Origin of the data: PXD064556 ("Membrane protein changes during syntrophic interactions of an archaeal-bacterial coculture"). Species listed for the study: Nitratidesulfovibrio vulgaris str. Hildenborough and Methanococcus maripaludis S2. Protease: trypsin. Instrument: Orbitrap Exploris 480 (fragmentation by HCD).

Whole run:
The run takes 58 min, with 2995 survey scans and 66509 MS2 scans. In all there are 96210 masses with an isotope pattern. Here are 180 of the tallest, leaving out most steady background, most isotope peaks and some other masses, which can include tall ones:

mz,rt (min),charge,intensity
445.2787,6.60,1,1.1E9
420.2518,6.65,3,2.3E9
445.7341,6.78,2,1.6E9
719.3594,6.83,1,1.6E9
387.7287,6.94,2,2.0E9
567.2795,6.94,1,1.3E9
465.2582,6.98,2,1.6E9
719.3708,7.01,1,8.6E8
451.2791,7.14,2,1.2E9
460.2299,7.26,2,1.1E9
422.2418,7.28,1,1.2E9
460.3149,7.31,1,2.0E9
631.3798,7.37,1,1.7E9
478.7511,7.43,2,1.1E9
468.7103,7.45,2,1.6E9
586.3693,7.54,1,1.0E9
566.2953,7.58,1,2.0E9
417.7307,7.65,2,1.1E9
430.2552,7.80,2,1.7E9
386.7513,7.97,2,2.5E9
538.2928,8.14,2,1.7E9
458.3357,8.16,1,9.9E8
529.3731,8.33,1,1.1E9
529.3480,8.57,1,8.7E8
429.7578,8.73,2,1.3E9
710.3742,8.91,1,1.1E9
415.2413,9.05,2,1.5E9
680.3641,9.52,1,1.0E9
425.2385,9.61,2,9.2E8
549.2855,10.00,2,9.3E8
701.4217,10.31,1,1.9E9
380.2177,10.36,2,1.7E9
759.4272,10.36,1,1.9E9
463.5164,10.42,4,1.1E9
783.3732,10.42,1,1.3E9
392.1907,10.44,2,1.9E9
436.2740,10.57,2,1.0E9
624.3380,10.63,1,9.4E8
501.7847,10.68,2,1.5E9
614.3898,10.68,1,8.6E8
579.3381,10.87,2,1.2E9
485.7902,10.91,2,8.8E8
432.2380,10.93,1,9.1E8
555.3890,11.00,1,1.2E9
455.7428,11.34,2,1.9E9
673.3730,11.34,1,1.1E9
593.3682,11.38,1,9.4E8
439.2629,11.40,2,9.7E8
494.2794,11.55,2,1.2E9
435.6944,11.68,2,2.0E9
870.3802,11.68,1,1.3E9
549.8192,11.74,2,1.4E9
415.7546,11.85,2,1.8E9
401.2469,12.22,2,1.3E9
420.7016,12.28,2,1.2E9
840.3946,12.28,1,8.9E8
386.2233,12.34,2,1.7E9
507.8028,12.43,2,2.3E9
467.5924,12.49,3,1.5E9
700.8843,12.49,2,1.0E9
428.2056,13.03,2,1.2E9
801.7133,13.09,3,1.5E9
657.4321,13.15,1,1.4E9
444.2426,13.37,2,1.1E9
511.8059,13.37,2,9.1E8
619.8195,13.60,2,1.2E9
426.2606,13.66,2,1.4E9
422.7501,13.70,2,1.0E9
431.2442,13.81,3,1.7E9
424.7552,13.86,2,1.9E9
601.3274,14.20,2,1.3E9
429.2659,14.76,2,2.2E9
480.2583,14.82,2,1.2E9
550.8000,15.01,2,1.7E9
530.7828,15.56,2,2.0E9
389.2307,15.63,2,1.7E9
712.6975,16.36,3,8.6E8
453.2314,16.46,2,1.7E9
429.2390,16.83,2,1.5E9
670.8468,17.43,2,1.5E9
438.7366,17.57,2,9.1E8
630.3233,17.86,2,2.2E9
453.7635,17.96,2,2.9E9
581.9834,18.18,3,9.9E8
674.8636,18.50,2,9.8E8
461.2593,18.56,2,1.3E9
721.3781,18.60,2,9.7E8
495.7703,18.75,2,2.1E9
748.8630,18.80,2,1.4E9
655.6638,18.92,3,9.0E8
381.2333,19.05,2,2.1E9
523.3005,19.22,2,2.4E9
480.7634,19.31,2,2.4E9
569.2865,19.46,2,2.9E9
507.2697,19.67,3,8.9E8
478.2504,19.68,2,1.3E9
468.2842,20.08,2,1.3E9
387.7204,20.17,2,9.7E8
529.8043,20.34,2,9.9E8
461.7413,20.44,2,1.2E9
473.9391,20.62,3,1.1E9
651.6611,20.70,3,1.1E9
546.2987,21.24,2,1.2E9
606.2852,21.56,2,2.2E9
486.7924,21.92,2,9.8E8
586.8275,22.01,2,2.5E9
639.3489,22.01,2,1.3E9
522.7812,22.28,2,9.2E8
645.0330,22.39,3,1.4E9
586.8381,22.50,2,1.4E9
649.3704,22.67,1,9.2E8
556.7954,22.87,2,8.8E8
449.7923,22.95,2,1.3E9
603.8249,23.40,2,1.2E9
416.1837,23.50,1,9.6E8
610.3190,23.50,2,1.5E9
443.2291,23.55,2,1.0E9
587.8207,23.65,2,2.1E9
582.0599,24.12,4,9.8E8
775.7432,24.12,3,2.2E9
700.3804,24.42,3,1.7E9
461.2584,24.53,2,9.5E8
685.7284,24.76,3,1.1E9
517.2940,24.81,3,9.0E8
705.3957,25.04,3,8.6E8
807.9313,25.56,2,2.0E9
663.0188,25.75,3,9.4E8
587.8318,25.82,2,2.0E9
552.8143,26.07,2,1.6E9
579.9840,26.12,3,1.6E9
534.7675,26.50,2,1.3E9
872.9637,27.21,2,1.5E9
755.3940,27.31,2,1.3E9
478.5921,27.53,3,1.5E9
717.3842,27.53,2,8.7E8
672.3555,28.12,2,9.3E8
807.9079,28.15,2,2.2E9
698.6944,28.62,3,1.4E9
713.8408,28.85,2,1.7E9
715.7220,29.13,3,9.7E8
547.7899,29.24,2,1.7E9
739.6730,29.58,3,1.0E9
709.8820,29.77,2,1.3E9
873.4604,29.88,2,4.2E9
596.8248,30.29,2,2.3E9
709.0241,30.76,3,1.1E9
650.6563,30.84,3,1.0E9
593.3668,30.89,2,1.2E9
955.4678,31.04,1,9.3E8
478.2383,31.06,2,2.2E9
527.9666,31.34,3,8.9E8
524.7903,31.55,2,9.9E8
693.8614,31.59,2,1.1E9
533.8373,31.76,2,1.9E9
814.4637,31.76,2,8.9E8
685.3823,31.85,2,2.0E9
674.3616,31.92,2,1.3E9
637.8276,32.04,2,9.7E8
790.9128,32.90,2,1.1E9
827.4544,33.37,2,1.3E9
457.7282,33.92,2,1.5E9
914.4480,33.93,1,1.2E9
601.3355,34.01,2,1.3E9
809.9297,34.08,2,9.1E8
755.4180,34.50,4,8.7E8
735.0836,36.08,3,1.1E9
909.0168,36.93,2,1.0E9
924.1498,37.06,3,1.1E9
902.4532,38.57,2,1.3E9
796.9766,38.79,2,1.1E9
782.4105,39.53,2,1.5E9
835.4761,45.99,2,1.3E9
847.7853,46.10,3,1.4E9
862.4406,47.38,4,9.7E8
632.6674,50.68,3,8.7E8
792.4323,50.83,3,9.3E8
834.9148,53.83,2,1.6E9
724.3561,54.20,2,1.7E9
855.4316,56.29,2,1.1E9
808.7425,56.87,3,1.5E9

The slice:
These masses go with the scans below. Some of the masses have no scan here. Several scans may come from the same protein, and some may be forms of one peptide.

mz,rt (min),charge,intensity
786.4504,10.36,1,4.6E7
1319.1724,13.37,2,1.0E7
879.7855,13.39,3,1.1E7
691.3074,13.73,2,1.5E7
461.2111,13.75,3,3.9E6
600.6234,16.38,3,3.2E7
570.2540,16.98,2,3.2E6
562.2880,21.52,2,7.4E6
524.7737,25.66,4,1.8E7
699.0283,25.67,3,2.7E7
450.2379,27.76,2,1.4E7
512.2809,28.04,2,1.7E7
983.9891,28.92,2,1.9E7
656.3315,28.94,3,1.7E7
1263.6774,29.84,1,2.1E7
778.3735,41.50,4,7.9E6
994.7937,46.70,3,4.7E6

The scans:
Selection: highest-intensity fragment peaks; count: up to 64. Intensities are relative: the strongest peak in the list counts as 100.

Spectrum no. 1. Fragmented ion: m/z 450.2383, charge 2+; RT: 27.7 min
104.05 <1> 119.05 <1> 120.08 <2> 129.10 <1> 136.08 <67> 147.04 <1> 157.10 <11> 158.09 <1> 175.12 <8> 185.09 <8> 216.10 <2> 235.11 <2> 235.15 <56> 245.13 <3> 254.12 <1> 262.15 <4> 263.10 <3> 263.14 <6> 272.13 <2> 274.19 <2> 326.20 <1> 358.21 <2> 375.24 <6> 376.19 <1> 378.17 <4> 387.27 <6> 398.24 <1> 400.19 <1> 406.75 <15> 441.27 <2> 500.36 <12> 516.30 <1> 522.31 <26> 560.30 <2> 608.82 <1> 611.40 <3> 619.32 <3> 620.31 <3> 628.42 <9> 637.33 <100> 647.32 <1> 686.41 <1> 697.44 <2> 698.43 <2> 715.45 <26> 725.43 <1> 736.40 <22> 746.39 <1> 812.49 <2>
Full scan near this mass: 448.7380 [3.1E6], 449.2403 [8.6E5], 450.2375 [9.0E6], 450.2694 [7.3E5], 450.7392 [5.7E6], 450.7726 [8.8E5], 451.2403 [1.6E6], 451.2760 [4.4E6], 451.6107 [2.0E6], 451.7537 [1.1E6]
Best hit: YVDFLSR
Reliability: 99%
Lower-ranked matches: n/a
Protein: M18 family aminopeptidase (DVU_2884, Q727H1, Nitratidesulfovibrio vulgaris)
Identified fragments:
104.05 <1>[?] 119.05 <1>[?] 120.08 <2>[immonium F] 129.10 <1>[?] 136.08 <67>[immonium Y] 147.04 <1>[?] 157.10 <11>[?] 158.09 <1>[y1-NH3] 175.12 <8>[y1] 185.09 <8>[?] 216.10 <2>[?] 235.11 <2>[?] 235.15 <56>[a2] 245.13 <3>[?] 254.12 <1>[?] 262.15 <4>[y2] 263.10 <3>[int(DF)] 263.14 <6>[b2] 272.13 <2>[?] 274.19 <2>[?] 326.20 <1>[?] 358.21 <2>[y3-NH3] 375.24 <6>[y3] 376.19 <1>[int(DFL)] 378.17 <4>[b3] 387.27 <6>[?] 398.24 <1>[?] 400.19 <1>[?] 406.75 <15>[?] 441.27 <2>[?] 500.36 <12>[?] 516.30 <1>[?] 522.31 <26>[y4] 560.30 <2>[?] 608.82 <1>[?] 611.40 <3>[?] 619.32 <3>[y5-H2O] 620.31 <3>[b5-H2O] 628.42 <9>[?] 637.33 <100>[y5] 647.32 <1>[?] 686.41 <1>[?] 697.44 <2>[?] 698.43 <2>[?] 715.45 <26>[?] 725.43 <1>[?] 736.40 <22>[y6] 746.39 <1>[?] 812.49 <2>[?]

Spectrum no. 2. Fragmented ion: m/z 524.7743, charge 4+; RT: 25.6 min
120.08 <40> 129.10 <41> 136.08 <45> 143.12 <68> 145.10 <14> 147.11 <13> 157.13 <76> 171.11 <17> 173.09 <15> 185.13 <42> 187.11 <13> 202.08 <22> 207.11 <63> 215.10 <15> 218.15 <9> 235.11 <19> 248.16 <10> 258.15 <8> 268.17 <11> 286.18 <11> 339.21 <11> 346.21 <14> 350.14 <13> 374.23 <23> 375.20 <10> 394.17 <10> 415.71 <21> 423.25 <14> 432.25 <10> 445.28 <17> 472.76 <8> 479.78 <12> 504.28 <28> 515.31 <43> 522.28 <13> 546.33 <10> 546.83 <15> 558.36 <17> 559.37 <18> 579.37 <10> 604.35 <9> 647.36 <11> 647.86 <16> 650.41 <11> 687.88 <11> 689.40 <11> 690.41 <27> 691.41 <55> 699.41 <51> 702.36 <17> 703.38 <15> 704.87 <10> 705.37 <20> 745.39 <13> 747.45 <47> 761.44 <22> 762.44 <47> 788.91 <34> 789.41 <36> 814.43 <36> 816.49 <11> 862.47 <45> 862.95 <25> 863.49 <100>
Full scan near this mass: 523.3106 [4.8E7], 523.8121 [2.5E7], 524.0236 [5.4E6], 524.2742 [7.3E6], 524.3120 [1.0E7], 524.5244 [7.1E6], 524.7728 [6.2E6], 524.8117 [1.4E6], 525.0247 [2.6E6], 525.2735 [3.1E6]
Best hit: GLSNFSDEDRNIPAYLRK isolated at M+1
Reliability: 95%
Lower-ranked matches: n/a
Protein: Cell division protein FtsZ (ftsZ, Q728V3, Nitratidesulfovibrio vulgaris)
Identified fragments:
120.08 <40>[immonium F] 129.10 <41>[y1-H2O] 136.08 <45>[immonium Y] 143.12 <68>[a2] 145.10 <14>[?] 147.11 <13>[y1] 157.13 <76>[?] 171.11 <17>[b2] 173.09 <15>[?] 185.13 <42>[?] 187.11 <13>[?] 202.08 <22>[?] 207.11 <63>[?] 215.10 <15>[?] 218.15 <9>[?] 235.11 <19>[?] 248.16 <10>[?] 258.15 <8>[b3] 268.17 <11>[?] 286.18 <11>[?] 339.21 <11>[?] 346.21 <14>[?] 350.14 <13>[int(FSD)] 374.23 <23>[y6²⁺] 375.20 <10>[?] 394.17 <10>[?] 415.71 <21>[?] 423.25 <14>[?] 432.25 <10>[?] 445.28 <17>[?] 472.76 <8>[?] 479.78 <12>[?] 504.28 <28>[?] 515.31 <43>[?] 522.28 <13>[?] 546.33 <10>[?] 546.83 <15>[?] 558.36 <17>[?] 559.37 <18>[?] 579.37 <10>[y4] 604.35 <9>[?] 647.36 <11>[?] 647.86 <16>[?] 650.41 <11>[y5] 687.88 <11>[y11²⁺] 689.40 <11>[?] 690.41 <27>[?] 691.41 <55>[?] 699.41 <51>[?] 702.36 <17>[?] 703.38 <15>[?] 704.87 <10>[?] 705.37 <20>[?] 745.39 <13>[y12²⁺] 747.45 <47>[y6] 761.44 <22>[?] 762.44 <47>[?] 788.91 <34>[y13²⁺] 789.41 <36>[y13²⁺+i] 814.43 <36>[?] 816.49 <11>[?] 862.47 <45>[?] 862.95 <25>[?] 863.49 <100>[?]

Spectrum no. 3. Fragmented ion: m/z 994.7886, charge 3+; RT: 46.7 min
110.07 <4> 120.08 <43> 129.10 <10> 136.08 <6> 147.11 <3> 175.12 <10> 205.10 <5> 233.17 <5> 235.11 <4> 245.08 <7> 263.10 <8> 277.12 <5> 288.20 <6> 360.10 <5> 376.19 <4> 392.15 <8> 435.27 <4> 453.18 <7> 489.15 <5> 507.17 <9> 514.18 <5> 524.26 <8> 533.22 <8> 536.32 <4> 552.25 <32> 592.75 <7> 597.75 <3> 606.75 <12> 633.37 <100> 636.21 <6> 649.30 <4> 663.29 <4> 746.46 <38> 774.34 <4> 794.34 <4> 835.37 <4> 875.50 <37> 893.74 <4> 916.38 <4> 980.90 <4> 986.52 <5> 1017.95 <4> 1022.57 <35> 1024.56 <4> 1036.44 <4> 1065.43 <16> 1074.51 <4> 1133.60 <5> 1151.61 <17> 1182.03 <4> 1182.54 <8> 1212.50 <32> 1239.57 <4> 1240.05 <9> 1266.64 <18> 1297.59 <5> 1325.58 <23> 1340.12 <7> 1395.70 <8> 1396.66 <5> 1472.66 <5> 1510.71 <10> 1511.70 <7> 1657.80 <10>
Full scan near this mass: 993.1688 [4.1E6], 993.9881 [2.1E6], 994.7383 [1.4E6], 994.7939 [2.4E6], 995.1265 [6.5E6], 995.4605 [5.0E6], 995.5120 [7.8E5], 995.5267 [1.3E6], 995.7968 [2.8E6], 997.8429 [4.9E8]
Best hit: SNGGHVPGEDDFIFDEDEFELPTFIR
Reliability: 99%
Lower-ranked matches: n/a
Protein: Cell division protein FtsZ (ftsZ, Q728V3, Nitratidesulfovibrio vulgaris)
Identified fragments:
110.07 <4>[immonium H] 120.08 <43>[immonium F] 129.10 <10>[?] 136.08 <6>[?] 147.11 <3>[?] 175.12 <10>[y1] 205.10 <5>[?] 233.17 <5>[?] 235.11 <4>[int(DF-CO)] 245.08 <7>[int(ED)] 263.10 <8>[int(DF)] 277.12 <5>[int(EF)] 288.20 <6>[y2] 360.10 <5>[int(EDD)] 376.19 <4>[int(DFI)] 392.15 <8>[int(FDE)] 435.27 <4>[y3] 453.18 <7>[b5] 489.15 <5>[int(DEDE)] 507.17 <9>[?] 514.18 <5>[int(PGEDD)] 524.26 <8>[a6] 533.22 <8>[b11²⁺] 536.32 <4>[y4] 552.25 <32>[b6] 592.75 <7>[?] 597.75 <3>[b12-H2O²⁺] 606.75 <12>[b12²⁺] 633.37 <100>[y5] 636.21 <6>[?] 649.30 <4>[b7] 663.29 <4>[b13²⁺] 746.46 <38>[y6] 774.34 <4>[?] 794.34 <4>[b15²⁺] 835.37 <4>[b9] 875.50 <37>[y7] 893.74 <4>[?] 916.38 <4>[b17²⁺] 980.90 <4>[b18²⁺] 986.52 <5>[?] 1017.95 <4>[?] 1022.57 <35>[y8] 1024.56 <4>[?] 1036.44 <4>[?] 1065.43 <16>[b11] 1074.51 <4>[y17²⁺] 1133.60 <5>[y9-H2O] 1151.61 <17>[y9] 1182.03 <4>[?] 1182.54 <8>[?] 1212.50 <32>[b12] 1239.57 <4>[?] 1240.05 <9>[?] 1266.64 <18>[y10] 1297.59 <5>[a13] 1325.58 <23>[b13] 1340.12 <7>[?] 1395.70 <8>[y11] 1396.66 <5>[?] 1472.66 <5>[b14] 1510.71 <10>[y12] 1511.70 <7>[?] 1657.80 <10>[y13]

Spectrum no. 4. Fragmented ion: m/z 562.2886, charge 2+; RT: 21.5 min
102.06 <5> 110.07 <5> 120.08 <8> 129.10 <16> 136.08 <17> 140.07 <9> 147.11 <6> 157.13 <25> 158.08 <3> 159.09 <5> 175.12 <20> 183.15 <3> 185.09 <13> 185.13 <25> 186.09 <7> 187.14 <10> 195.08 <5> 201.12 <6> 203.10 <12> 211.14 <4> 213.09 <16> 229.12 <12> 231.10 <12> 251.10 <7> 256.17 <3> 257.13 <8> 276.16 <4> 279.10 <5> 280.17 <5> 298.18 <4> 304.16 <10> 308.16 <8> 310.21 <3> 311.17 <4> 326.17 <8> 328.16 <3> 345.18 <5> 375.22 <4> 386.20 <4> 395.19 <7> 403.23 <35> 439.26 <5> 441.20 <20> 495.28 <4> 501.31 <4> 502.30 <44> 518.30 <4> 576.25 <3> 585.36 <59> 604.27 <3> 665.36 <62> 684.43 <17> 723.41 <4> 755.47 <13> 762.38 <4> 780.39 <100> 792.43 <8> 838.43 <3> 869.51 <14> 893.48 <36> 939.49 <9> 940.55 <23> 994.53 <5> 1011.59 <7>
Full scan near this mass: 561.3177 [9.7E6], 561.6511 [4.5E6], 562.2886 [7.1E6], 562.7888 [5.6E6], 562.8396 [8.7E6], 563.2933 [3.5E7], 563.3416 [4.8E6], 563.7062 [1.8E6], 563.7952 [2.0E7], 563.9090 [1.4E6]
Best hit: ETIDYVVER
Reliability: 99%
Lower-ranked matches: n/a
Protein: M18 family aminopeptidase (DVU_2884, Q727H1, Nitratidesulfovibrio vulgaris)
Identified fragments:
102.06 <5>[a1] 110.07 <5>[?] 120.08 <8>[?] 129.10 <16>[?] 136.08 <17>[immonium Y] 140.07 <9>[?] 147.11 <6>[?] 157.13 <25>[?] 158.08 <3>[?] 159.09 <5>[?] 175.12 <20>[y1] 183.15 <3>[?] 185.09 <13>[?] 185.13 <25>[?] 186.09 <7>[?] 187.14 <10>[?] 195.08 <5>[?] 201.12 <6>[int(ID-CO)] 203.10 <12>[a2] 211.14 <4>[?] 213.09 <16>[b2-H2O] 229.12 <12>[int(ID)] 231.10 <12>[b2] 251.10 <7>[int(DY-CO)] 256.17 <3>[?] 257.13 <8>[?] 276.16 <4>[?] 279.10 <5>[int(DY)] 280.17 <5>[?] 298.18 <4>[?] 304.16 <10>[y2] 308.16 <8>[?] 310.21 <3>[?] 311.17 <4>[?] 326.17 <8>[b3-H2O] 328.16 <3>[?] 345.18 <5>[?] 375.22 <4>[?] 386.20 <4>[y3-NH3] 395.19 <7>[?] 403.23 <35>[y3] 439.26 <5>[?] 441.20 <20>[b4-H2O] 495.28 <4>[?] 501.31 <4>[?] 502.30 <44>[y4] 518.30 <4>[?] 576.25 <3>[?] 585.36 <59>[?] 604.27 <3>[b5-H2O] 665.36 <62>[y5] 684.43 <17>[?] 723.41 <4>[?] 755.47 <13>[?] 762.38 <4>[y6-H2O] 780.39 <100>[y6] 792.43 <8>[?] 838.43 <3>[?] 869.51 <14>[?] 893.48 <36>[y7] 939.49 <9>[?] 940.55 <23>[?] 994.53 <5>[y8] 1011.59 <7>[?]
Likely co-fragmented peptide: LAANAVPLVEK (2+), giving 147.11 -> y1, 185.13 -> b2, 256.17 -> b3, 276.16 -> y2, 375.22 -> y3, 585.36 -> y5, 684.43 -> y6, 755.47 -> y7, 869.51 -> y8, 940.55 -> y9, 1011.59 -> y10

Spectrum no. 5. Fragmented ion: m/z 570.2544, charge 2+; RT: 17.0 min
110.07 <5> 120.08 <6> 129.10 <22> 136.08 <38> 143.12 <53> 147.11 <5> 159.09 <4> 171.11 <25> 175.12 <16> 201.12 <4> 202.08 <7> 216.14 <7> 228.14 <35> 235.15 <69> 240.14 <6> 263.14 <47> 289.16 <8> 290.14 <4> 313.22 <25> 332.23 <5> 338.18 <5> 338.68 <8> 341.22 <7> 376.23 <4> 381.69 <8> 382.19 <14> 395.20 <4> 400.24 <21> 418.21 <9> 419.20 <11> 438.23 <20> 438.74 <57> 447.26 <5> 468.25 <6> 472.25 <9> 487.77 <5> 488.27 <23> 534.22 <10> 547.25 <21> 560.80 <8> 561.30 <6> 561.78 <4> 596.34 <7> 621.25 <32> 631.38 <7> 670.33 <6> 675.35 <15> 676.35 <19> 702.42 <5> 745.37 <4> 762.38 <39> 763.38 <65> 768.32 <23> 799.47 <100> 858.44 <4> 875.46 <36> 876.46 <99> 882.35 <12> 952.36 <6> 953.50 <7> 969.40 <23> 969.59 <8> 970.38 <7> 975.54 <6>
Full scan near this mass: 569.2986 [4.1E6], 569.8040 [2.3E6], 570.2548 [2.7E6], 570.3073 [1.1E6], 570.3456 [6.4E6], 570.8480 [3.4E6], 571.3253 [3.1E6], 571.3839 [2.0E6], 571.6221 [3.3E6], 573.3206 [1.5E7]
Best hit: GLSNFSDEDR
Reliability: 99%
Lower-ranked matches: n/a
Protein: Cell division protein FtsZ (ftsZ, Q728V3, Nitratidesulfovibrio vulgaris)
Identified fragments:
110.07 <5>[?] 120.08 <6>[immonium F] 129.10 <22>[?] 136.08 <38>[?] 143.12 <53>[a2] 147.11 <5>[?] 159.09 <4>[?] 171.11 <25>[b2] 175.12 <16>[y1] 201.12 <4>[?] 202.08 <7>[?] 216.14 <7>[?] 228.14 <35>[?] 235.15 <69>[?] 240.14 <6>[b3-H2O] 263.14 <47>[?] 289.16 <8>[?] 290.14 <4>[y2] 313.22 <25>[?] 332.23 <5>[?] 338.18 <5>[?] 338.68 <8>[?] 341.22 <7>[?] 376.23 <4>[?] 381.69 <8>[?] 382.19 <14>[?] 395.20 <4>[?] 400.24 <21>[?] 418.21 <9>[?] 419.20 <11>[?] 438.23 <20>[?] 438.74 <57>[?] 447.26 <5>[?] 468.25 <6>[?] 472.25 <9>[?] 487.77 <5>[?] 488.27 <23>[?] 534.22 <10>[y4] 547.25 <21>[?] 560.80 <8>[?] 561.30 <6>[?] 561.78 <4>[?] 596.34 <7>[?] 621.25 <32>[y5] 631.38 <7>[?] 670.33 <6>[?] 675.35 <15>[?] 676.35 <19>[?] 702.42 <5>[?] 745.37 <4>[?] 762.38 <39>[?] 763.38 <65>[?] 768.32 <23>[y6] 799.47 <100>[?] 858.44 <4>[?] 875.46 <36>[?] 876.46 <99>[?] 882.35 <12>[y7] 952.36 <6>[y8-NH3] 953.50 <7>[?] 969.40 <23>[y8] 969.59 <8>[?] 970.38 <7>[?] 975.54 <6>[?]
Likely co-fragmented peptide: AVGIPAAIDKGK (2+), giving 147.11 -> y1, 228.14 -> b3, 332.23 -> y3, 341.22 -> b4, 447.26 -> y4, 631.38 -> y6, 702.42 -> y7, 799.47 -> y8

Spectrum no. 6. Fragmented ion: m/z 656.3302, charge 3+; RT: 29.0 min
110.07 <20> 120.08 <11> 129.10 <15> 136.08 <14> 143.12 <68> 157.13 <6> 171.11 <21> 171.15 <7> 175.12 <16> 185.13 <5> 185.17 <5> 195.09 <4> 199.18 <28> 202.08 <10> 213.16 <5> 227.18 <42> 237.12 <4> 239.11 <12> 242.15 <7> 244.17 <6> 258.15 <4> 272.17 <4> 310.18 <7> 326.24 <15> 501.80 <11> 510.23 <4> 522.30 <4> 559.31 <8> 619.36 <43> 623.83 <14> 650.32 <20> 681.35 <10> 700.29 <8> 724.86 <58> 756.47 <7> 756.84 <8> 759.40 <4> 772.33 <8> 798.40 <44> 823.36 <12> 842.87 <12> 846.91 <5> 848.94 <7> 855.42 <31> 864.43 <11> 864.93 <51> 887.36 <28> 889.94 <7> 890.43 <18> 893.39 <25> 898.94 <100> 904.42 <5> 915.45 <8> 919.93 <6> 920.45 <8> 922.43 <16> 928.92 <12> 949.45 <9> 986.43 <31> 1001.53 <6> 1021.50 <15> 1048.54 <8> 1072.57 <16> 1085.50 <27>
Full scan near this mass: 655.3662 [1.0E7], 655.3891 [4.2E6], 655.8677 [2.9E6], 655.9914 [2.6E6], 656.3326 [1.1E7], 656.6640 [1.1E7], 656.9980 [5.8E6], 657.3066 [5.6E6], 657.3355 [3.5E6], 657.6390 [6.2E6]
Best hit: GLSNFSDEDRNIPAYLR
Reliability: 99%
Lower-ranked matches: n/a
Protein: Cell division protein FtsZ (ftsZ, Q728V3, Nitratidesulfovibrio vulgaris)
Identified fragments:
110.07 <20>[?] 120.08 <11>[immonium F] 129.10 <15>[?] 136.08 <14>[immonium Y] 143.12 <68>[a2] 157.13 <6>[?] 171.11 <21>[b2] 171.15 <7>[?] 175.12 <16>[y1] 185.13 <5>[?] 185.17 <5>[?] 195.09 <4>[?] 199.18 <28>[?] 202.08 <10>[int(SN)] 213.16 <5>[?] 227.18 <42>[?] 237.12 <4>[?] 239.11 <12>[?] 242.15 <7>[?] 244.17 <6>[?] 258.15 <4>[b3] 272.17 <4>[?] 310.18 <7>[y5²⁺] 326.24 <15>[?] 501.80 <11>[y8²⁺] 510.23 <4>[?] 522.30 <4>[y4] 559.31 <8>[y9²⁺] 619.36 <43>[y5] 623.83 <14>[y10²⁺] 650.32 <20>[p-H2O³⁺] 681.35 <10>[y11²⁺] 700.29 <8>[?] 724.86 <58>[y12²⁺] 756.47 <7>[?] 756.84 <8>[?] 759.40 <4>[?] 772.33 <8>[?] 798.40 <44>[y13²⁺] 823.36 <12>[?] 842.87 <12>[?] 846.91 <5>[y14-NH3²⁺] 848.94 <7>[?] 855.42 <31>[y14²⁺] 864.43 <11>[?] 864.93 <51>[?] 887.36 <28>[?] 889.94 <7>[?] 890.43 <18>[y15-NH3²⁺] 893.39 <25>[?] 898.94 <100>[y15²⁺] 904.42 <5>[?] 915.45 <8>[?] 919.93 <6>[?] 920.45 <8>[?] 922.43 <16>[?] 928.92 <12>[?] 949.45 <9>[?] 986.43 <31>[?] 1001.53 <6>[?] 1021.50 <15>[?] 1048.54 <8>[?] 1072.57 <16>[?] 1085.50 <27>[?]

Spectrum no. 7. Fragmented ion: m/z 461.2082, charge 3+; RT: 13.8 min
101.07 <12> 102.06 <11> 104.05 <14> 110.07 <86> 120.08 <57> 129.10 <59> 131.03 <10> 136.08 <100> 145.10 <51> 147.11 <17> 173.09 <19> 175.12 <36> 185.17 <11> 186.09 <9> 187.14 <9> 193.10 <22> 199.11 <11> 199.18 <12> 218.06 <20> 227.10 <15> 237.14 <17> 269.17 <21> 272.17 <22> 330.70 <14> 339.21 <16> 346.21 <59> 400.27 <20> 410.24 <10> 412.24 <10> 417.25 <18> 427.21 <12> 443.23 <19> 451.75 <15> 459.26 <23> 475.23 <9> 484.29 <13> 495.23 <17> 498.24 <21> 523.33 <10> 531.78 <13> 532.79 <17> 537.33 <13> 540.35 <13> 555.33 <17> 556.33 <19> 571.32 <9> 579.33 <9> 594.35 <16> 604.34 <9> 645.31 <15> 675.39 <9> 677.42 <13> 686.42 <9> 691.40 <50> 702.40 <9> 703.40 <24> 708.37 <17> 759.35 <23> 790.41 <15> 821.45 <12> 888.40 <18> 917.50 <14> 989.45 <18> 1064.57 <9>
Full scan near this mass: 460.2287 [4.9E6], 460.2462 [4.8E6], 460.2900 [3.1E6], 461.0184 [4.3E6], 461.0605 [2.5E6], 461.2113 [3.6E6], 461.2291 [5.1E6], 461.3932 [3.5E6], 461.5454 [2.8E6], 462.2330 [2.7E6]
Best hit: TAGYTENFAHDR
Reliability: 90%
Lower-ranked matches: n/a
Protein: M18 family aminopeptidase (DVU_2884, Q727H1, Nitratidesulfovibrio vulgaris)
Identified fragments:
101.07 <12>[?] 102.06 <11>[immonium E] 104.05 <14>[?] 110.07 <86>[immonium H] 120.08 <57>[immonium F] 129.10 <59>[?] 131.03 <10>[?] 136.08 <100>[immonium Y] 145.10 <51>[a2] 147.11 <17>[?] 173.09 <19>[b2] 175.12 <36>[y1] 185.17 <11>[?] 186.09 <9>[?] 187.14 <9>[?] 193.10 <22>[?] 199.11 <11>[?] 199.18 <12>[?] 218.06 <20>[?] 227.10 <15>[?] 237.14 <17>[?] 269.17 <21>[?] 272.17 <22>[?] 330.70 <14>[?] 339.21 <16>[?] 346.21 <59>[?] 400.27 <20>[?] 410.24 <10>[?] 412.24 <10>[?] 417.25 <18>[?] 427.21 <12>[y3] 443.23 <19>[?] 451.75 <15>[?] 459.26 <23>[?] 475.23 <9>[?] 484.29 <13>[?] 495.23 <17>[y8²⁺] 498.24 <21>[y4] 523.33 <10>[?] 531.78 <13>[?] 532.79 <17>[?] 537.33 <13>[?] 540.35 <13>[?] 555.33 <17>[?] 556.33 <19>[?] 571.32 <9>[?] 579.33 <9>[?] 594.35 <16>[?] 604.34 <9>[?] 645.31 <15>[y5] 675.39 <9>[?] 677.42 <13>[?] 686.42 <9>[?] 691.40 <50>[?] 702.40 <9>[?] 703.40 <24>[?] 708.37 <17>[?] 759.35 <23>[y6] 790.41 <15>[?] 821.45 <12>[?] 888.40 <18>[y7] 917.50 <14>[?] 989.45 <18>[y8] 1064.57 <9>[?]
Likely co-fragmented peptide: KANLIHVFPEPGHKPR (4+), giving 272.17 -> y2, 400.27 -> y3, 537.33 -> y4, 540.35 -> b5, 594.35 -> y5, 691.40 -> y6, 917.50 -> y8, 1064.57 -> y9

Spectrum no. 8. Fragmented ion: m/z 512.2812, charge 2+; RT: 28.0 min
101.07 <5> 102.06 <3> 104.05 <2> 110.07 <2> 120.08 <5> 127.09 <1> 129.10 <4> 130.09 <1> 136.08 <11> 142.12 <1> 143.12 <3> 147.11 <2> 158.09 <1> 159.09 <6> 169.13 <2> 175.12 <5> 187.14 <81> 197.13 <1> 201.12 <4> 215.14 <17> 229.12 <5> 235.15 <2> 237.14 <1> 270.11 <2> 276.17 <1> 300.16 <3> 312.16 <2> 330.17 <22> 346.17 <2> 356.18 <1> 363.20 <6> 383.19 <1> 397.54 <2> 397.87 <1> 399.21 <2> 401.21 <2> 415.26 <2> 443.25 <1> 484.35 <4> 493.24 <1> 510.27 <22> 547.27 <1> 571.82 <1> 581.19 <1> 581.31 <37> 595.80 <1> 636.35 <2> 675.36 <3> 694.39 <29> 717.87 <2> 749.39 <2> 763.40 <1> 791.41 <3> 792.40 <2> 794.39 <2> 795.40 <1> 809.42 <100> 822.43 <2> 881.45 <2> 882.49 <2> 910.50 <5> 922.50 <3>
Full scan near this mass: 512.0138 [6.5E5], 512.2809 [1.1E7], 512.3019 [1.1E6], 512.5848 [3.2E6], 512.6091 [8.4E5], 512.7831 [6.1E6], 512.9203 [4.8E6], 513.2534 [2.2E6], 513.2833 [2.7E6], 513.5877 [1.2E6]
Best hit: TLDLAFSTR
Reliability: 99%
Lower-ranked matches: n/a
Protein: M18 family aminopeptidase (DVU_2884, Q727H1, Nitratidesulfovibrio vulgaris)
Identified fragments:
101.07 <5>[?] 102.06 <3>[?] 104.05 <2>[?] 110.07 <2>[?] 120.08 <5>[immonium F] 127.09 <1>[?] 129.10 <4>[?] 130.09 <1>[?] 136.08 <11>[?] 142.12 <1>[?] 143.12 <3>[?] 147.11 <2>[?] 158.09 <1>[y1-NH3] 159.09 <6>[?] 169.13 <2>[?] 175.12 <5>[y1] 187.14 <81>[a2] 197.13 <1>[b2-H2O] 201.12 <4>[int(LD-CO)] 215.14 <17>[b2] 229.12 <5>[int(LD)] 235.15 <2>[?] 237.14 <1>[?] 270.11 <2>[?] 276.17 <1>[y2] 300.16 <3>[int(DLA)] 312.16 <2>[b3-H2O] 330.17 <22>[b3] 346.17 <2>[y3-NH3] 356.18 <1>[?] 363.20 <6>[y3] 383.19 <1>[?] 397.54 <2>[?] 397.87 <1>[?] 399.21 <2>[?] 401.21 <2>[?] 415.26 <2>[a4] 443.25 <1>[b4] 484.35 <4>[?] 493.24 <1>[y4-NH3] 510.27 <22>[y4] 547.27 <1>[?] 571.82 <1>[?] 581.19 <1>[?] 581.31 <37>[y5] 595.80 <1>[?] 636.35 <2>[?] 675.36 <3>[?] 694.39 <29>[y6] 717.87 <2>[?] 749.39 <2>[?] 763.40 <1>[?] 791.41 <3>[y7-H2O] 792.40 <2>[?] 794.39 <2>[?] 795.40 <1>[?] 809.42 <100>[y7] 822.43 <2>[?] 881.45 <2>[?] 882.49 <2>[?] 910.50 <5>[?] 922.50 <3>[y8]

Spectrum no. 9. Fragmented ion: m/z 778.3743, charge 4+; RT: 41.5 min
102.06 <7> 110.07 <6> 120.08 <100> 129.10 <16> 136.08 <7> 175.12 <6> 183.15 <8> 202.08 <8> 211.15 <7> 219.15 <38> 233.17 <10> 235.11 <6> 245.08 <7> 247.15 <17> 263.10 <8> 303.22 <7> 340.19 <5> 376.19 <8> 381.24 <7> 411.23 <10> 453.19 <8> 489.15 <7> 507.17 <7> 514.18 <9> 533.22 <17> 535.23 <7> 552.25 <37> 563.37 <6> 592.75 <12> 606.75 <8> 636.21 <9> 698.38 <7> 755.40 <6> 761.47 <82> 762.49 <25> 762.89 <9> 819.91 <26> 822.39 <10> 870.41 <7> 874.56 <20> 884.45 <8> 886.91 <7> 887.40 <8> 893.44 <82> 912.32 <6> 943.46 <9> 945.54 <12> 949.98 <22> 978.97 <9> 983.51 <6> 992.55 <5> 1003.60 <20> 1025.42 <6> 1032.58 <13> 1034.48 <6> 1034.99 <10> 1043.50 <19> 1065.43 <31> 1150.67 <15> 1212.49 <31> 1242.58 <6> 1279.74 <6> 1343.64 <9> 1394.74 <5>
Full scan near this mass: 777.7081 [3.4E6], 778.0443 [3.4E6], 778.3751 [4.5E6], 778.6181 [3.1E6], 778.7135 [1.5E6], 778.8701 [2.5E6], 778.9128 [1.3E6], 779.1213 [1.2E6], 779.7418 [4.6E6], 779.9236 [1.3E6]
Compared with scan 3, this peptide measures about 128.12 Da heavier. Recurring here: scan 3's b5, b6, b11, b11²⁺, b12 and b12²⁺. Shifted by that mass: scan 3's y8 to 1150.67 (y9 here), y10 to 1394.74 (y11 here).
Best hit: SNGGHVPGEDDFIFDEDEFELPTFIRK
Reliability: 99%
Lower-ranked matches: n/a
Protein: Cell division protein FtsZ (ftsZ, Q728V3, Nitratidesulfovibrio vulgaris)
Identified fragments:
102.06 <7>[immonium E] 110.07 <6>[immonium H] 120.08 <100>[immonium F] 129.10 <16>[y1-H2O] 136.08 <7>[?] 175.12 <6>[?] 183.15 <8>[int(LP-CO)] 202.08 <8>[b2] 211.15 <7>[int(LP)] 219.15 <38>[?] 233.17 <10>[?] 235.11 <6>[int(DF-CO)] 245.08 <7>[int(ED)] 247.15 <17>[?] 263.10 <8>[int(DF)] 303.22 <7>[y2] 340.19 <5>[int(ELP)] 376.19 <8>[int(DFI)] 381.24 <7>[y6²⁺] 411.23 <10>[?] 453.19 <8>[b5] 489.15 <7>[int(DEDE)] 507.17 <7>[?] 514.18 <9>[int(PGEDD)] 533.22 <17>[b11²⁺] 535.23 <7>[b6-NH3] 552.25 <37>[b6] 563.37 <6>[y4] 592.75 <12>[?] 606.75 <8>[b12²⁺] 636.21 <9>[?] 698.38 <7>[?] 755.40 <6>[?] 761.47 <82>[y6] 762.49 <25>[?] 762.89 <9>[?] 819.91 <26>[y13²⁺] 822.39 <10>[?] 870.41 <7>[?] 874.56 <20>[y7] 884.45 <8>[y14-H2O²⁺] 886.91 <7>[?] 887.40 <8>[?] 893.44 <82>[y14²⁺] 912.32 <6>[?] 943.46 <9>[?] 945.54 <12>[?] 949.98 <22>[y15²⁺] 978.97 <9>[?] 983.51 <6>[?] 992.55 <5>[?] 1003.60 <20>[y8] 1025.42 <6>[?] 1032.58 <13>[?] 1034.48 <6>[?] 1034.99 <10>[?] 1043.50 <19>[?] 1065.43 <31>[b11] 1150.67 <15>[y9] 1212.49 <31>[b12] 1242.58 <6>[?] 1279.74 <6>[?] 1343.64 <9>[?] 1394.74 <5>[y11]

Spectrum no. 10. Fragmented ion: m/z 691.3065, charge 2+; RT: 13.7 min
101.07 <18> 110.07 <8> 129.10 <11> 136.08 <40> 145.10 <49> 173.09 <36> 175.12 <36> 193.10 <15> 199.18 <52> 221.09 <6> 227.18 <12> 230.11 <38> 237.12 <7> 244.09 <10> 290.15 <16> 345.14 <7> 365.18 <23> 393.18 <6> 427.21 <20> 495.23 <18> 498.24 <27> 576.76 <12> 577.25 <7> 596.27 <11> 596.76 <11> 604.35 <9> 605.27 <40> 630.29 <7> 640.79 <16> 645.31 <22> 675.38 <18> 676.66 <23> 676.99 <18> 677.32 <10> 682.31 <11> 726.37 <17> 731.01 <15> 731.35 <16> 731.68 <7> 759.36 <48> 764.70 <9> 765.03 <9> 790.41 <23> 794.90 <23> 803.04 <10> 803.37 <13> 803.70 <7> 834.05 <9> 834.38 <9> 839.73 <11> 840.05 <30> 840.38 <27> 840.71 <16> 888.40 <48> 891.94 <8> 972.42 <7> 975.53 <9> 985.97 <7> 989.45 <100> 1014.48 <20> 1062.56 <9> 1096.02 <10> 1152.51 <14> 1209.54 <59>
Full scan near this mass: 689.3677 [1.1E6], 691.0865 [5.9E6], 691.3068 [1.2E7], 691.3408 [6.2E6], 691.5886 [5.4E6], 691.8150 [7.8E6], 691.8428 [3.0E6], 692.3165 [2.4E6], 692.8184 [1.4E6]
Same neutral mass as scan 7, at another charge and at about the same time. Shared peaks include that scan's y1, y3, y4, y5, y6, y7, y8 and y8²⁺.
Best hit: TAGYTENFAHDR
Reliability: 90%
Lower-ranked matches: n/a
Protein: M18 family aminopeptidase (DVU_2884, Q727H1, Nitratidesulfovibrio vulgaris)
Identified fragments:
101.07 <18>[?] 110.07 <8>[immonium H] 129.10 <11>[?] 136.08 <40>[immonium Y] 145.10 <49>[a2] 173.09 <36>[b2] 175.12 <36>[y1] 193.10 <15>[int(GY-CO)] 199.18 <52>[?] 221.09 <6>[int(GY)] 227.18 <12>[?] 230.11 <38>[b3] 237.12 <7>[?] 244.09 <10>[int(EN)] 290.15 <16>[y2] 345.14 <7>[int(TEN)] 365.18 <23>[a4] 393.18 <6>[b4] 427.21 <20>[y3] 495.23 <18>[y8²⁺] 498.24 <27>[y4] 576.76 <12>[y9²⁺] 577.25 <7>[?] 596.27 <11>[y10-H2O²⁺] 596.76 <11>[y10-NH3²⁺] 604.35 <9>[?] 605.27 <40>[y10²⁺] 630.29 <7>[?] 640.79 <16>[y11²⁺] 645.31 <22>[y5] 675.38 <18>[?] 676.66 <23>[?] 676.99 <18>[?] 677.32 <10>[?] 682.31 <11>[p-H2O²⁺] 726.37 <17>[?] 731.01 <15>[?] 731.35 <16>[?] 731.68 <7>[?] 759.36 <48>[y6] 764.70 <9>[?] 765.03 <9>[?] 790.41 <23>[?] 794.90 <23>[?] 803.04 <10>[?] 803.37 <13>[?] 803.70 <7>[?] 834.05 <9>[?] 834.38 <9>[?] 839.73 <11>[?] 840.05 <30>[?] 840.38 <27>[?] 840.71 <16>[?] 888.40 <48>[y7] 891.94 <8>[?] 972.42 <7>[y8-NH3] 975.53 <9>[?] 985.97 <7>[?] 989.45 <100>[y8] 1014.48 <20>[?] 1062.56 <9>[?] 1096.02 <10>[?] 1152.51 <14>[y9] 1209.54 <59>[y10]
Likely co-fragmented peptide: IIQDTYGGMGHHGGGAFSGKDASKVDR (4+), giving 227.18 -> b2, 604.35 -> y5, 675.38 -> y6, 790.41 -> y7, 975.53 -> y9, 1062.56 -> y10

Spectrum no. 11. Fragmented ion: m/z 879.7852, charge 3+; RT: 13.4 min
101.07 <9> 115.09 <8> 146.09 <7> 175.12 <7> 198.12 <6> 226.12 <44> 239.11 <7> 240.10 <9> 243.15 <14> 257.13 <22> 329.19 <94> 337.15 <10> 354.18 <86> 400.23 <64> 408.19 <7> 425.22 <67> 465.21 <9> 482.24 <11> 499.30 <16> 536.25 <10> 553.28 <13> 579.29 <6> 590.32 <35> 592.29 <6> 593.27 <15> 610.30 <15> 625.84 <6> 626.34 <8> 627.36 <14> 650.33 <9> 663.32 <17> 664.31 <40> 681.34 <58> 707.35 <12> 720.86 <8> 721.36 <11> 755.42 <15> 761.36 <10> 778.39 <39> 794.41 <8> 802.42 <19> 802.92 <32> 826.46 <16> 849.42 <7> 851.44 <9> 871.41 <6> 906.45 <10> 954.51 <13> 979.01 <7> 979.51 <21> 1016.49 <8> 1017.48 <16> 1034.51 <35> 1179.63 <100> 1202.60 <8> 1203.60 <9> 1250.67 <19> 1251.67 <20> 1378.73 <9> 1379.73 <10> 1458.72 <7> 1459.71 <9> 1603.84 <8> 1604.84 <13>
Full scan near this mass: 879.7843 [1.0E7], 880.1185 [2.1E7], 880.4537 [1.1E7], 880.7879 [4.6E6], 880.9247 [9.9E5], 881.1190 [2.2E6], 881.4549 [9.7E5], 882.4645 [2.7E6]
Best hit: QQPQQAPQQPQQAPQQAQQVAPGR
Reliability: 99%
Lower-ranked matches: n/a
Protein: Cell division protein FtsZ (ftsZ, Q728V3, Nitratidesulfovibrio vulgaris)
Identified fragments:
101.07 <9>[a1] 115.09 <8>[?] 146.09 <7>[?] 175.12 <7>[y1] 198.12 <6>[int(QP-CO)] 226.12 <44>[int(QP)] 239.11 <7>[b2-H2O] 240.10 <9>[b2-NH3] 243.15 <14>[?] 257.13 <22>[b2] 329.19 <94>[y3] 337.15 <10>[b3-NH3] 354.18 <86>[b3] 400.23 <64>[y4] 408.19 <7>[?] 425.22 <67>[int(PQQA)] 465.21 <9>[b4-NH3] 482.24 <11>[b4] 499.30 <16>[y5] 536.25 <10>[?] 553.28 <13>[int(PQQAQ)] 579.29 <6>[int(PQQPQ)] 590.32 <35>[y11²⁺] 592.29 <6>[b5-H2O] 593.27 <15>[b5-NH3] 610.30 <15>[b5] 625.84 <6>[y12²⁺] 626.34 <8>[y12²⁺+i] 627.36 <14>[y6] 650.33 <9>[int(PQQAPQ)] 663.32 <17>[b6-H2O] 664.31 <40>[b6-NH3] 681.34 <58>[b6] 707.35 <12>[int(PQQPQQ)] 720.86 <8>[?] 721.36 <11>[?] 755.42 <15>[y7] 761.36 <10>[b7-NH3] 778.39 <39>[b7] 794.41 <8>[y22³⁺] 802.42 <19>[y15²⁺] 802.92 <32>[y15²⁺+i] 826.46 <16>[y8] 849.42 <7>[?] 851.44 <9>[?] 871.41 <6>[?] 906.45 <10>[b8] 954.51 <13>[y9] 979.01 <7>[y18²⁺] 979.51 <21>[?] 1016.49 <8>[b9-H2O] 1017.48 <16>[b9-NH3] 1034.51 <35>[b9] 1179.63 <100>[y11] 1202.60 <8>[?] 1203.60 <9>[?] 1250.67 <19>[y12] 1251.67 <20>[y12+i] 1378.73 <9>[y13] 1379.73 <10>[y13+i] 1458.72 <7>[b13] 1459.71 <9>[b13+i] 1603.84 <8>[y15] 1604.84 <13>[y15+i]

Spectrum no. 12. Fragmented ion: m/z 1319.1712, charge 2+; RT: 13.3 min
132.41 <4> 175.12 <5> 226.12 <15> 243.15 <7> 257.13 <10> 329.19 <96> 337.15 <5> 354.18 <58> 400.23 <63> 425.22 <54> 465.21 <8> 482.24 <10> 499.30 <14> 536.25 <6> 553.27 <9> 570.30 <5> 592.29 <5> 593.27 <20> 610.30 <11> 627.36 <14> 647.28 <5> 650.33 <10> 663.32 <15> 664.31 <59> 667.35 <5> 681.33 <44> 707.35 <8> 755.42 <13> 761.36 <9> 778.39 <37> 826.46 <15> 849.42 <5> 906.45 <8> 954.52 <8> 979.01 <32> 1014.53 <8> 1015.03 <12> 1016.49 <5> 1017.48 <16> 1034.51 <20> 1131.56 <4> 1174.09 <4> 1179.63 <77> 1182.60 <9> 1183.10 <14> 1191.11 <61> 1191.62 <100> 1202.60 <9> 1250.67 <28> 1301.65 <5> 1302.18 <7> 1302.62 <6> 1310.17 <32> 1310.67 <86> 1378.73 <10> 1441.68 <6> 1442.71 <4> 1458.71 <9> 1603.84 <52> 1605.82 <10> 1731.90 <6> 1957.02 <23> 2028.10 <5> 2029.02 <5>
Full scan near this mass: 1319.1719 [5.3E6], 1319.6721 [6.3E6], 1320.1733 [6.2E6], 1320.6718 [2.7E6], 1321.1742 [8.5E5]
The same neutral mass as scan 11, at another charge and at about the same time. Recurring here: scan 11's y7, y8, y9, y11, y12, y13, y15 and y18²⁺.
Best hit: QQPQQAPQQPQQAPQQAQQVAPGR
Reliability: 99%
Lower-ranked matches: n/a
Protein: Cell division protein FtsZ (ftsZ, Q728V3, Nitratidesulfovibrio vulgaris)
Identified fragments:
132.41 <4>[?] 175.12 <5>[y1] 226.12 <15>[int(QP)] 243.15 <7>[?] 257.13 <10>[b2] 329.19 <96>[y3] 337.15 <5>[b3-NH3] 354.18 <58>[b3] 400.23 <63>[y4] 425.22 <54>[int(PQQA)] 465.21 <8>[b4-NH3] 482.24 <10>[b4] 499.30 <14>[y5] 536.25 <6>[?] 553.27 <9>[int(PQQAQ)] 570.30 <5>[?] 592.29 <5>[b5-H2O] 593.27 <20>[b5-NH3] 610.30 <11>[b5] 627.36 <14>[y6] 647.28 <5>[?] 650.33 <10>[int(PQQAPQ)] 663.32 <15>[b6-H2O] 664.31 <59>[b6-NH3] 667.35 <5>[?] 681.33 <44>[b6] 707.35 <8>[int(PQQPQQ)] 755.42 <13>[y7] 761.36 <9>[b7-NH3] 778.39 <37>[b7] 826.46 <15>[y8] 849.42 <5>[?] 906.45 <8>[b8] 954.52 <8>[y9] 979.01 <32>[y18²⁺] 1014.53 <8>[y19²⁺] 1015.03 <12>[y19²⁺+i] 1016.49 <5>[b9-H2O] 1017.48 <16>[b9-NH3] 1034.51 <20>[b9] 1131.56 <4>[b10] 1174.09 <4>[?] 1179.63 <77>[y11] 1182.60 <9>[y22-NH3²⁺] 1183.10 <14>[y22-NH3²⁺+i] 1191.11 <61>[y22²⁺] 1191.62 <100>[y22²⁺+i] 1202.60 <9>[?] 1250.67 <28>[y12] 1301.65 <5>[?] 1302.18 <7>[?] 1302.62 <6>[?] 1310.17 <32>[p-H2O²⁺] 1310.67 <86>[p-NH3²⁺] 1378.73 <10>[y13] 1441.68 <6>[b13-NH3] 1442.71 <4>[?] 1458.71 <9>[b13] 1603.84 <52>[y15] 1605.82 <10>[?] 1731.90 <6>[y16] 1957.02 <23>[y18] 2028.10 <5>[?] 2029.02 <5>[?]

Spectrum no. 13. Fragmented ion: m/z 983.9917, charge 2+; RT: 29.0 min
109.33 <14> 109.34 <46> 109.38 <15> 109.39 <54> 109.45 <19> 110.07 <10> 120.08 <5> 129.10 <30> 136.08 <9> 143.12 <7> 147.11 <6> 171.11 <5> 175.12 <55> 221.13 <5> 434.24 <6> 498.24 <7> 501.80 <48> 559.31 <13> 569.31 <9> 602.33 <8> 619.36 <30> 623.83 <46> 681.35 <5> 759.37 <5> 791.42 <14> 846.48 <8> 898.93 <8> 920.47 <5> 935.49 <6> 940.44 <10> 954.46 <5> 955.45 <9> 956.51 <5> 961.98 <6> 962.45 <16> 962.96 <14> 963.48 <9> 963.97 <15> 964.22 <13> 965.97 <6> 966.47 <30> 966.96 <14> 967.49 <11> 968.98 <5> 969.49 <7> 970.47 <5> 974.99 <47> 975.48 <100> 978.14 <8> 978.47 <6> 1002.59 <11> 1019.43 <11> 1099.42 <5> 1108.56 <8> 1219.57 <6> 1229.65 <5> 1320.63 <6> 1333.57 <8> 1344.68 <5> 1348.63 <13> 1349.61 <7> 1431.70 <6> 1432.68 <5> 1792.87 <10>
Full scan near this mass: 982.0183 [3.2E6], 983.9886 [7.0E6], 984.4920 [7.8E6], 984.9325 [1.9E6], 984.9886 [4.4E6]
The same neutral mass as scan 6, in a different charge state and at about the same time. The peaks in common include that scan's b2, y1, y5, y8²⁺, y9²⁺, y10²⁺, y11²⁺ and y15²⁺.
Best hit: GLSNFSDEDRNIPAYLR
Reliability: 99%
Lower-ranked matches: n/a
Protein: Cell division protein FtsZ (ftsZ, Q728V3, Nitratidesulfovibrio vulgaris)
Identified fragments:
109.33 <14>[?] 109.34 <46>[?] 109.38 <15>[?] 109.39 <54>[?] 109.45 <19>[?] 110.07 <10>[?] 120.08 <5>[immonium F] 129.10 <30>[?] 136.08 <9>[immonium Y] 143.12 <7>[a2] 147.11 <6>[?] 171.11 <5>[b2] 175.12 <55>[y1] 221.13 <5>[?] 434.24 <6>[y3-NH3] 498.24 <7>[?] 501.80 <48>[y8²⁺] 559.31 <13>[y9²⁺] 569.31 <9>[?] 602.33 <8>[y5-NH3] 619.36 <30>[y5] 623.83 <46>[y10²⁺] 681.35 <5>[y11²⁺] 759.37 <5>[?] 791.42 <14>[?] 846.48 <8>[y7] 898.93 <8>[y15²⁺] 920.47 <5>[?] 935.49 <6>[?] 940.44 <10>[?] 954.46 <5>[?] 955.45 <9>[?] 956.51 <5>[?] 961.98 <6>[?] 962.45 <16>[?] 962.96 <14>[?] 963.48 <9>[?] 963.97 <15>[?] 964.22 <13>[?] 965.97 <6>[?] 966.47 <30>[?] 966.96 <14>[?] 967.49 <11>[?] 968.98 <5>[?] 969.49 <7>[?] 970.47 <5>[?] 974.99 <47>[p-H2O²⁺] 975.48 <100>[p-NH3²⁺] 978.14 <8>[?] 978.47 <6>[?] 1002.59 <11>[y8] 1019.43 <11>[?] 1099.42 <5>[?] 1108.56 <8>[?] 1219.57 <6>[?] 1229.65 <5>[?] 1320.63 <6>[a12] 1333.57 <8>[?] 1344.68 <5>[y11-NH3] 1348.63 <13>[b12] 1349.61 <7>[?] 1431.70 <6>[y12-NH3] 1432.68 <5>[?] 1792.87 <10>[b16]

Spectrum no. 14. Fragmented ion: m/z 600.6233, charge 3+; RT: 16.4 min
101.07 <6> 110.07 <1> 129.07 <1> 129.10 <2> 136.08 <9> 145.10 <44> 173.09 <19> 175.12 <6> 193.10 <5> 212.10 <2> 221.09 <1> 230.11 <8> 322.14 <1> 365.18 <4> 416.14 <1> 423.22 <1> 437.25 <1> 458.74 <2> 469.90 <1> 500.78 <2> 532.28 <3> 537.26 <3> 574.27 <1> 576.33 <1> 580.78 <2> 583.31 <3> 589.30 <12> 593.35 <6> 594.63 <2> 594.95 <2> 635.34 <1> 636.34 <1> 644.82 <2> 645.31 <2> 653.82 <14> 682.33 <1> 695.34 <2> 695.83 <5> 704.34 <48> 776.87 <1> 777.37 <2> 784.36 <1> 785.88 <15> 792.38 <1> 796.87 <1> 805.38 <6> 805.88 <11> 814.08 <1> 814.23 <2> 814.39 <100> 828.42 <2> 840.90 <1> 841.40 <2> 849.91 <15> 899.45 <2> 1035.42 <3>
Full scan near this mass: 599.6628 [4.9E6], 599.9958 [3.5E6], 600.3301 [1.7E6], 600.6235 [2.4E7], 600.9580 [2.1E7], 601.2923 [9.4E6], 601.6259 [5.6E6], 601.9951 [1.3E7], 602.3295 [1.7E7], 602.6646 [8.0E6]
Compared with scan 7, this peptide measures about 418.25 Da heavier. Recurring here: scan 7's b2 and y1. Shifted by that mass, divided by the ion's charge: that scan's y8²⁺ to 704.34 (y11²⁺ here).
Best hit: TAGYTENFAHDRVYR
Reliability: 99%
Lower-ranked matches: n/a
Protein: M18 family aminopeptidase (DVU_2884, Q727H1, Nitratidesulfovibrio vulgaris)
Identified fragments:
101.07 <6>[int(AG-CO)] 110.07 <1>[immonium H] 129.07 <1>[int(AG)] 129.10 <2>[?] 136.08 <9>[immonium Y] 145.10 <44>[a2] 173.09 <19>[b2] 175.12 <6>[y1] 193.10 <5>[int(GY-CO)] 212.10 <2>[b3-H2O] 221.09 <1>[int(GY)] 230.11 <8>[b3] 322.14 <1>[int(GYT)] 365.18 <4>[?] 416.14 <1>[?] 423.22 <1>[y6²⁺] 437.25 <1>[y3] 458.74 <2>[y7²⁺] 469.90 <1>[?] 500.78 <2>[?] 532.28 <3>[y8²⁺] 537.26 <3>[?] 574.27 <1>[?] 576.33 <1>[y4-NH3] 580.78 <2>[y9-NH3²⁺] 583.31 <3>[?] 589.30 <12>[y9²⁺] 593.35 <6>[y4] 594.63 <2>[?] 594.95 <2>[?] 635.34 <1>[?] 636.34 <1>[?] 644.82 <2>[y10-H2O²⁺] 645.31 <2>[y10-NH3²⁺] 653.82 <14>[y10²⁺] 682.33 <1>[?] 695.34 <2>[y11-H2O²⁺] 695.83 <5>[y11-NH3²⁺] 704.34 <48>[y11²⁺] 776.87 <1>[y12-H2O²⁺] 777.37 <2>[y12-NH3²⁺] 784.36 <1>[?] 785.88 <15>[y12²⁺] 792.38 <1>[?] 796.87 <1>[?] 805.38 <6>[y13-H2O²⁺] 805.88 <11>[y13-NH3²⁺] 814.08 <1>[?] 814.23 <2>[?] 814.39 <100>[y13²⁺] 828.42 <2>[y6-NH3] 840.90 <1>[y14-H2O²⁺] 841.40 <2>[y14-NH3²⁺] 849.91 <15>[y14²⁺] 899.45 <2>[y7-NH3] 1035.42 <3>[?]

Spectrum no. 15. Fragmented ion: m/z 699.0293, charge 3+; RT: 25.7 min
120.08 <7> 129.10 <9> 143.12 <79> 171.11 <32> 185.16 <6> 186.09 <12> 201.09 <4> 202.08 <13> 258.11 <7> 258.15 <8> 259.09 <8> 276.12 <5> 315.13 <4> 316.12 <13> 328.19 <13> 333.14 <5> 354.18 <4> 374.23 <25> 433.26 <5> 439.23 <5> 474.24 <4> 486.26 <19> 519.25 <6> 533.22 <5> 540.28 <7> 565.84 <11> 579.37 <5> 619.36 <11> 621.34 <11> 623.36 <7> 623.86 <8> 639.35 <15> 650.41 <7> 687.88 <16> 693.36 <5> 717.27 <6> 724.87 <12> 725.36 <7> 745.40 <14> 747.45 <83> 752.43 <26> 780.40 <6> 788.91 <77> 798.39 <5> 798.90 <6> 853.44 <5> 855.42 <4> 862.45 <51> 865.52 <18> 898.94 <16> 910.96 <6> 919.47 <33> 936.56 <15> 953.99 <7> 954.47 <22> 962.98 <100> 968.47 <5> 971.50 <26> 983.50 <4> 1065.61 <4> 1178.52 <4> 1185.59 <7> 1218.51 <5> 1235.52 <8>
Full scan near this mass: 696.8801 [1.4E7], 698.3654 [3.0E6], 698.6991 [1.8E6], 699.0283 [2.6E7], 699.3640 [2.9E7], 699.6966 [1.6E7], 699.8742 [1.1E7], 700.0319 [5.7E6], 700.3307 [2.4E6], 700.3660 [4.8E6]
Against scan 13, this peptide measures about 128.10 Da heavier. The peaks in common include that scan's b2. Shifted by that mass, divided by the ion's charge: that scan's y5 to 747.45 (y6 here), y8²⁺ to 565.84 (y9²⁺ here), y9²⁺ to 623.36 (y10²⁺ here), y10²⁺ to 687.88 (y11²⁺ here), y11²⁺ to 745.40 (y12²⁺ here).
Best hit: GLSNFSDEDRNIPAYLRK
Reliability: 99%
Lower-ranked matches: n/a
Protein: Cell division protein FtsZ (ftsZ, Q728V3, Nitratidesulfovibrio vulgaris)
Identified fragments:
120.08 <7>[immonium F] 129.10 <9>[y1-H2O] 143.12 <79>[a2] 171.11 <32>[b2] 185.16 <6>[?] 186.09 <12>[?] 201.09 <4>[?] 202.08 <13>[int(SN)] 258.11 <7>[?] 258.15 <8>[b3] 259.09 <8>[?] 276.12 <5>[?] 315.13 <4>[?] 316.12 <13>[?] 328.19 <13>[?] 333.14 <5>[?] 354.18 <4>[b4-H2O] 374.23 <25>[y6²⁺] 433.26 <5>[?] 439.23 <5>[?] 474.24 <4>[?] 486.26 <19>[?] 519.25 <6>[?] 533.22 <5>[?] 540.28 <7>[?] 565.84 <11>[y9²⁺] 579.37 <5>[y4] 619.36 <11>[?] 621.34 <11>[?] 623.36 <7>[y10²⁺] 623.86 <8>[y10²⁺+i] 639.35 <15>[?] 650.41 <7>[y5] 687.88 <16>[y11²⁺] 693.36 <5>[p-NH3³⁺] 717.27 <6>[?] 724.87 <12>[?] 725.36 <7>[?] 745.40 <14>[y12²⁺] 747.45 <83>[y6] 752.43 <26>[?] 780.40 <6>[y13-NH3²⁺] 788.91 <77>[y13²⁺] 798.39 <5>[?] 798.90 <6>[?] 853.44 <5>[y14-H2O²⁺] 855.42 <4>[?] 862.45 <51>[y14²⁺] 865.52 <18>[?] 898.94 <16>[?] 910.96 <6>[y15-NH3²⁺] 919.47 <33>[y15²⁺] 936.56 <15>[?] 953.99 <7>[?] 954.47 <22>[y16-NH3²⁺] 962.98 <100>[y16²⁺] 968.47 <5>[?] 971.50 <26>[?] 983.50 <4>[?] 1065.61 <4>[?] 1178.52 <4>[?] 1185.59 <7>[?] 1218.51 <5>[b11-NH3] 1235.52 <8>[b11]
Likely co-fragmented peptide: TSHITVILAEGQE (2+), giving 276.12 -> y2, 333.14 -> y3, 439.23 -> b4, 540.28 -> b5, 639.35 -> b6, 752.43 -> b7, 865.52 -> b8, 936.56 -> b9

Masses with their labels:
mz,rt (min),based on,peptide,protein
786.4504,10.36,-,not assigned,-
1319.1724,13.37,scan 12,QQPQQAPQQPQQAPQQAQQVAPGR,ftsZ
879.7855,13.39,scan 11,QQPQQAPQQPQQAPQQAQQVAPGR,ftsZ
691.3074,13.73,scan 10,TAGYTENFAHDR,M18 family aminopeptidase (Q727H1)
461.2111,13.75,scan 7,TAGYTENFAHDR,M18 family aminopeptidase (Q727H1)
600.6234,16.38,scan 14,TAGYTENFAHDRVYR,M18 family aminopeptidase (Q727H1)
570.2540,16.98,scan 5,GLSNFSDEDR,ftsZ
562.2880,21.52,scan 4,ETIDYVVER,M18 family aminopeptidase (Q727H1)
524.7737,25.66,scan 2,GLSNFSDEDRNIPAYLRK isolated at M+1,ftsZ
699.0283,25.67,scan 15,GLSNFSDEDRNIPAYLRK,ftsZ
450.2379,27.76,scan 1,YVDFLSR,M18 family aminopeptidase (Q727H1)
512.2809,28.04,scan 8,TLDLAFSTR,M18 family aminopeptidase (Q727H1)
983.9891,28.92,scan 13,GLSNFSDEDRNIPAYLR,ftsZ
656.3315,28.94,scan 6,GLSNFSDEDRNIPAYLR,ftsZ
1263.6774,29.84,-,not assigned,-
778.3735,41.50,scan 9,SNGGHVPGEDDFIFDEDEFELPTFIRK,ftsZ
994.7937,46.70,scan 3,SNGGHVPGEDDFIFDEDEFELPTFIR,ftsZ

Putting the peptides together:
- Scans 1, 4, 7, 8, 10 and 14: 5 peptides of M18 family aminopeptidase (DVU_2884, Q727H1, Nitratidesulfovibrio vulgaris). These scans cover residues 2-10, 32-38, 44-52 and 55-69 of its 467 residues.
- Scans 2, 3, 5, 6, 9, 11, 12, 13 and 15: 6 peptides of Cell division protein FtsZ (ftsZ, Q728V3, Nitratidesulfovibrio vulgaris). These scans cover residues 368-409 and 420-446 of its 449 residues.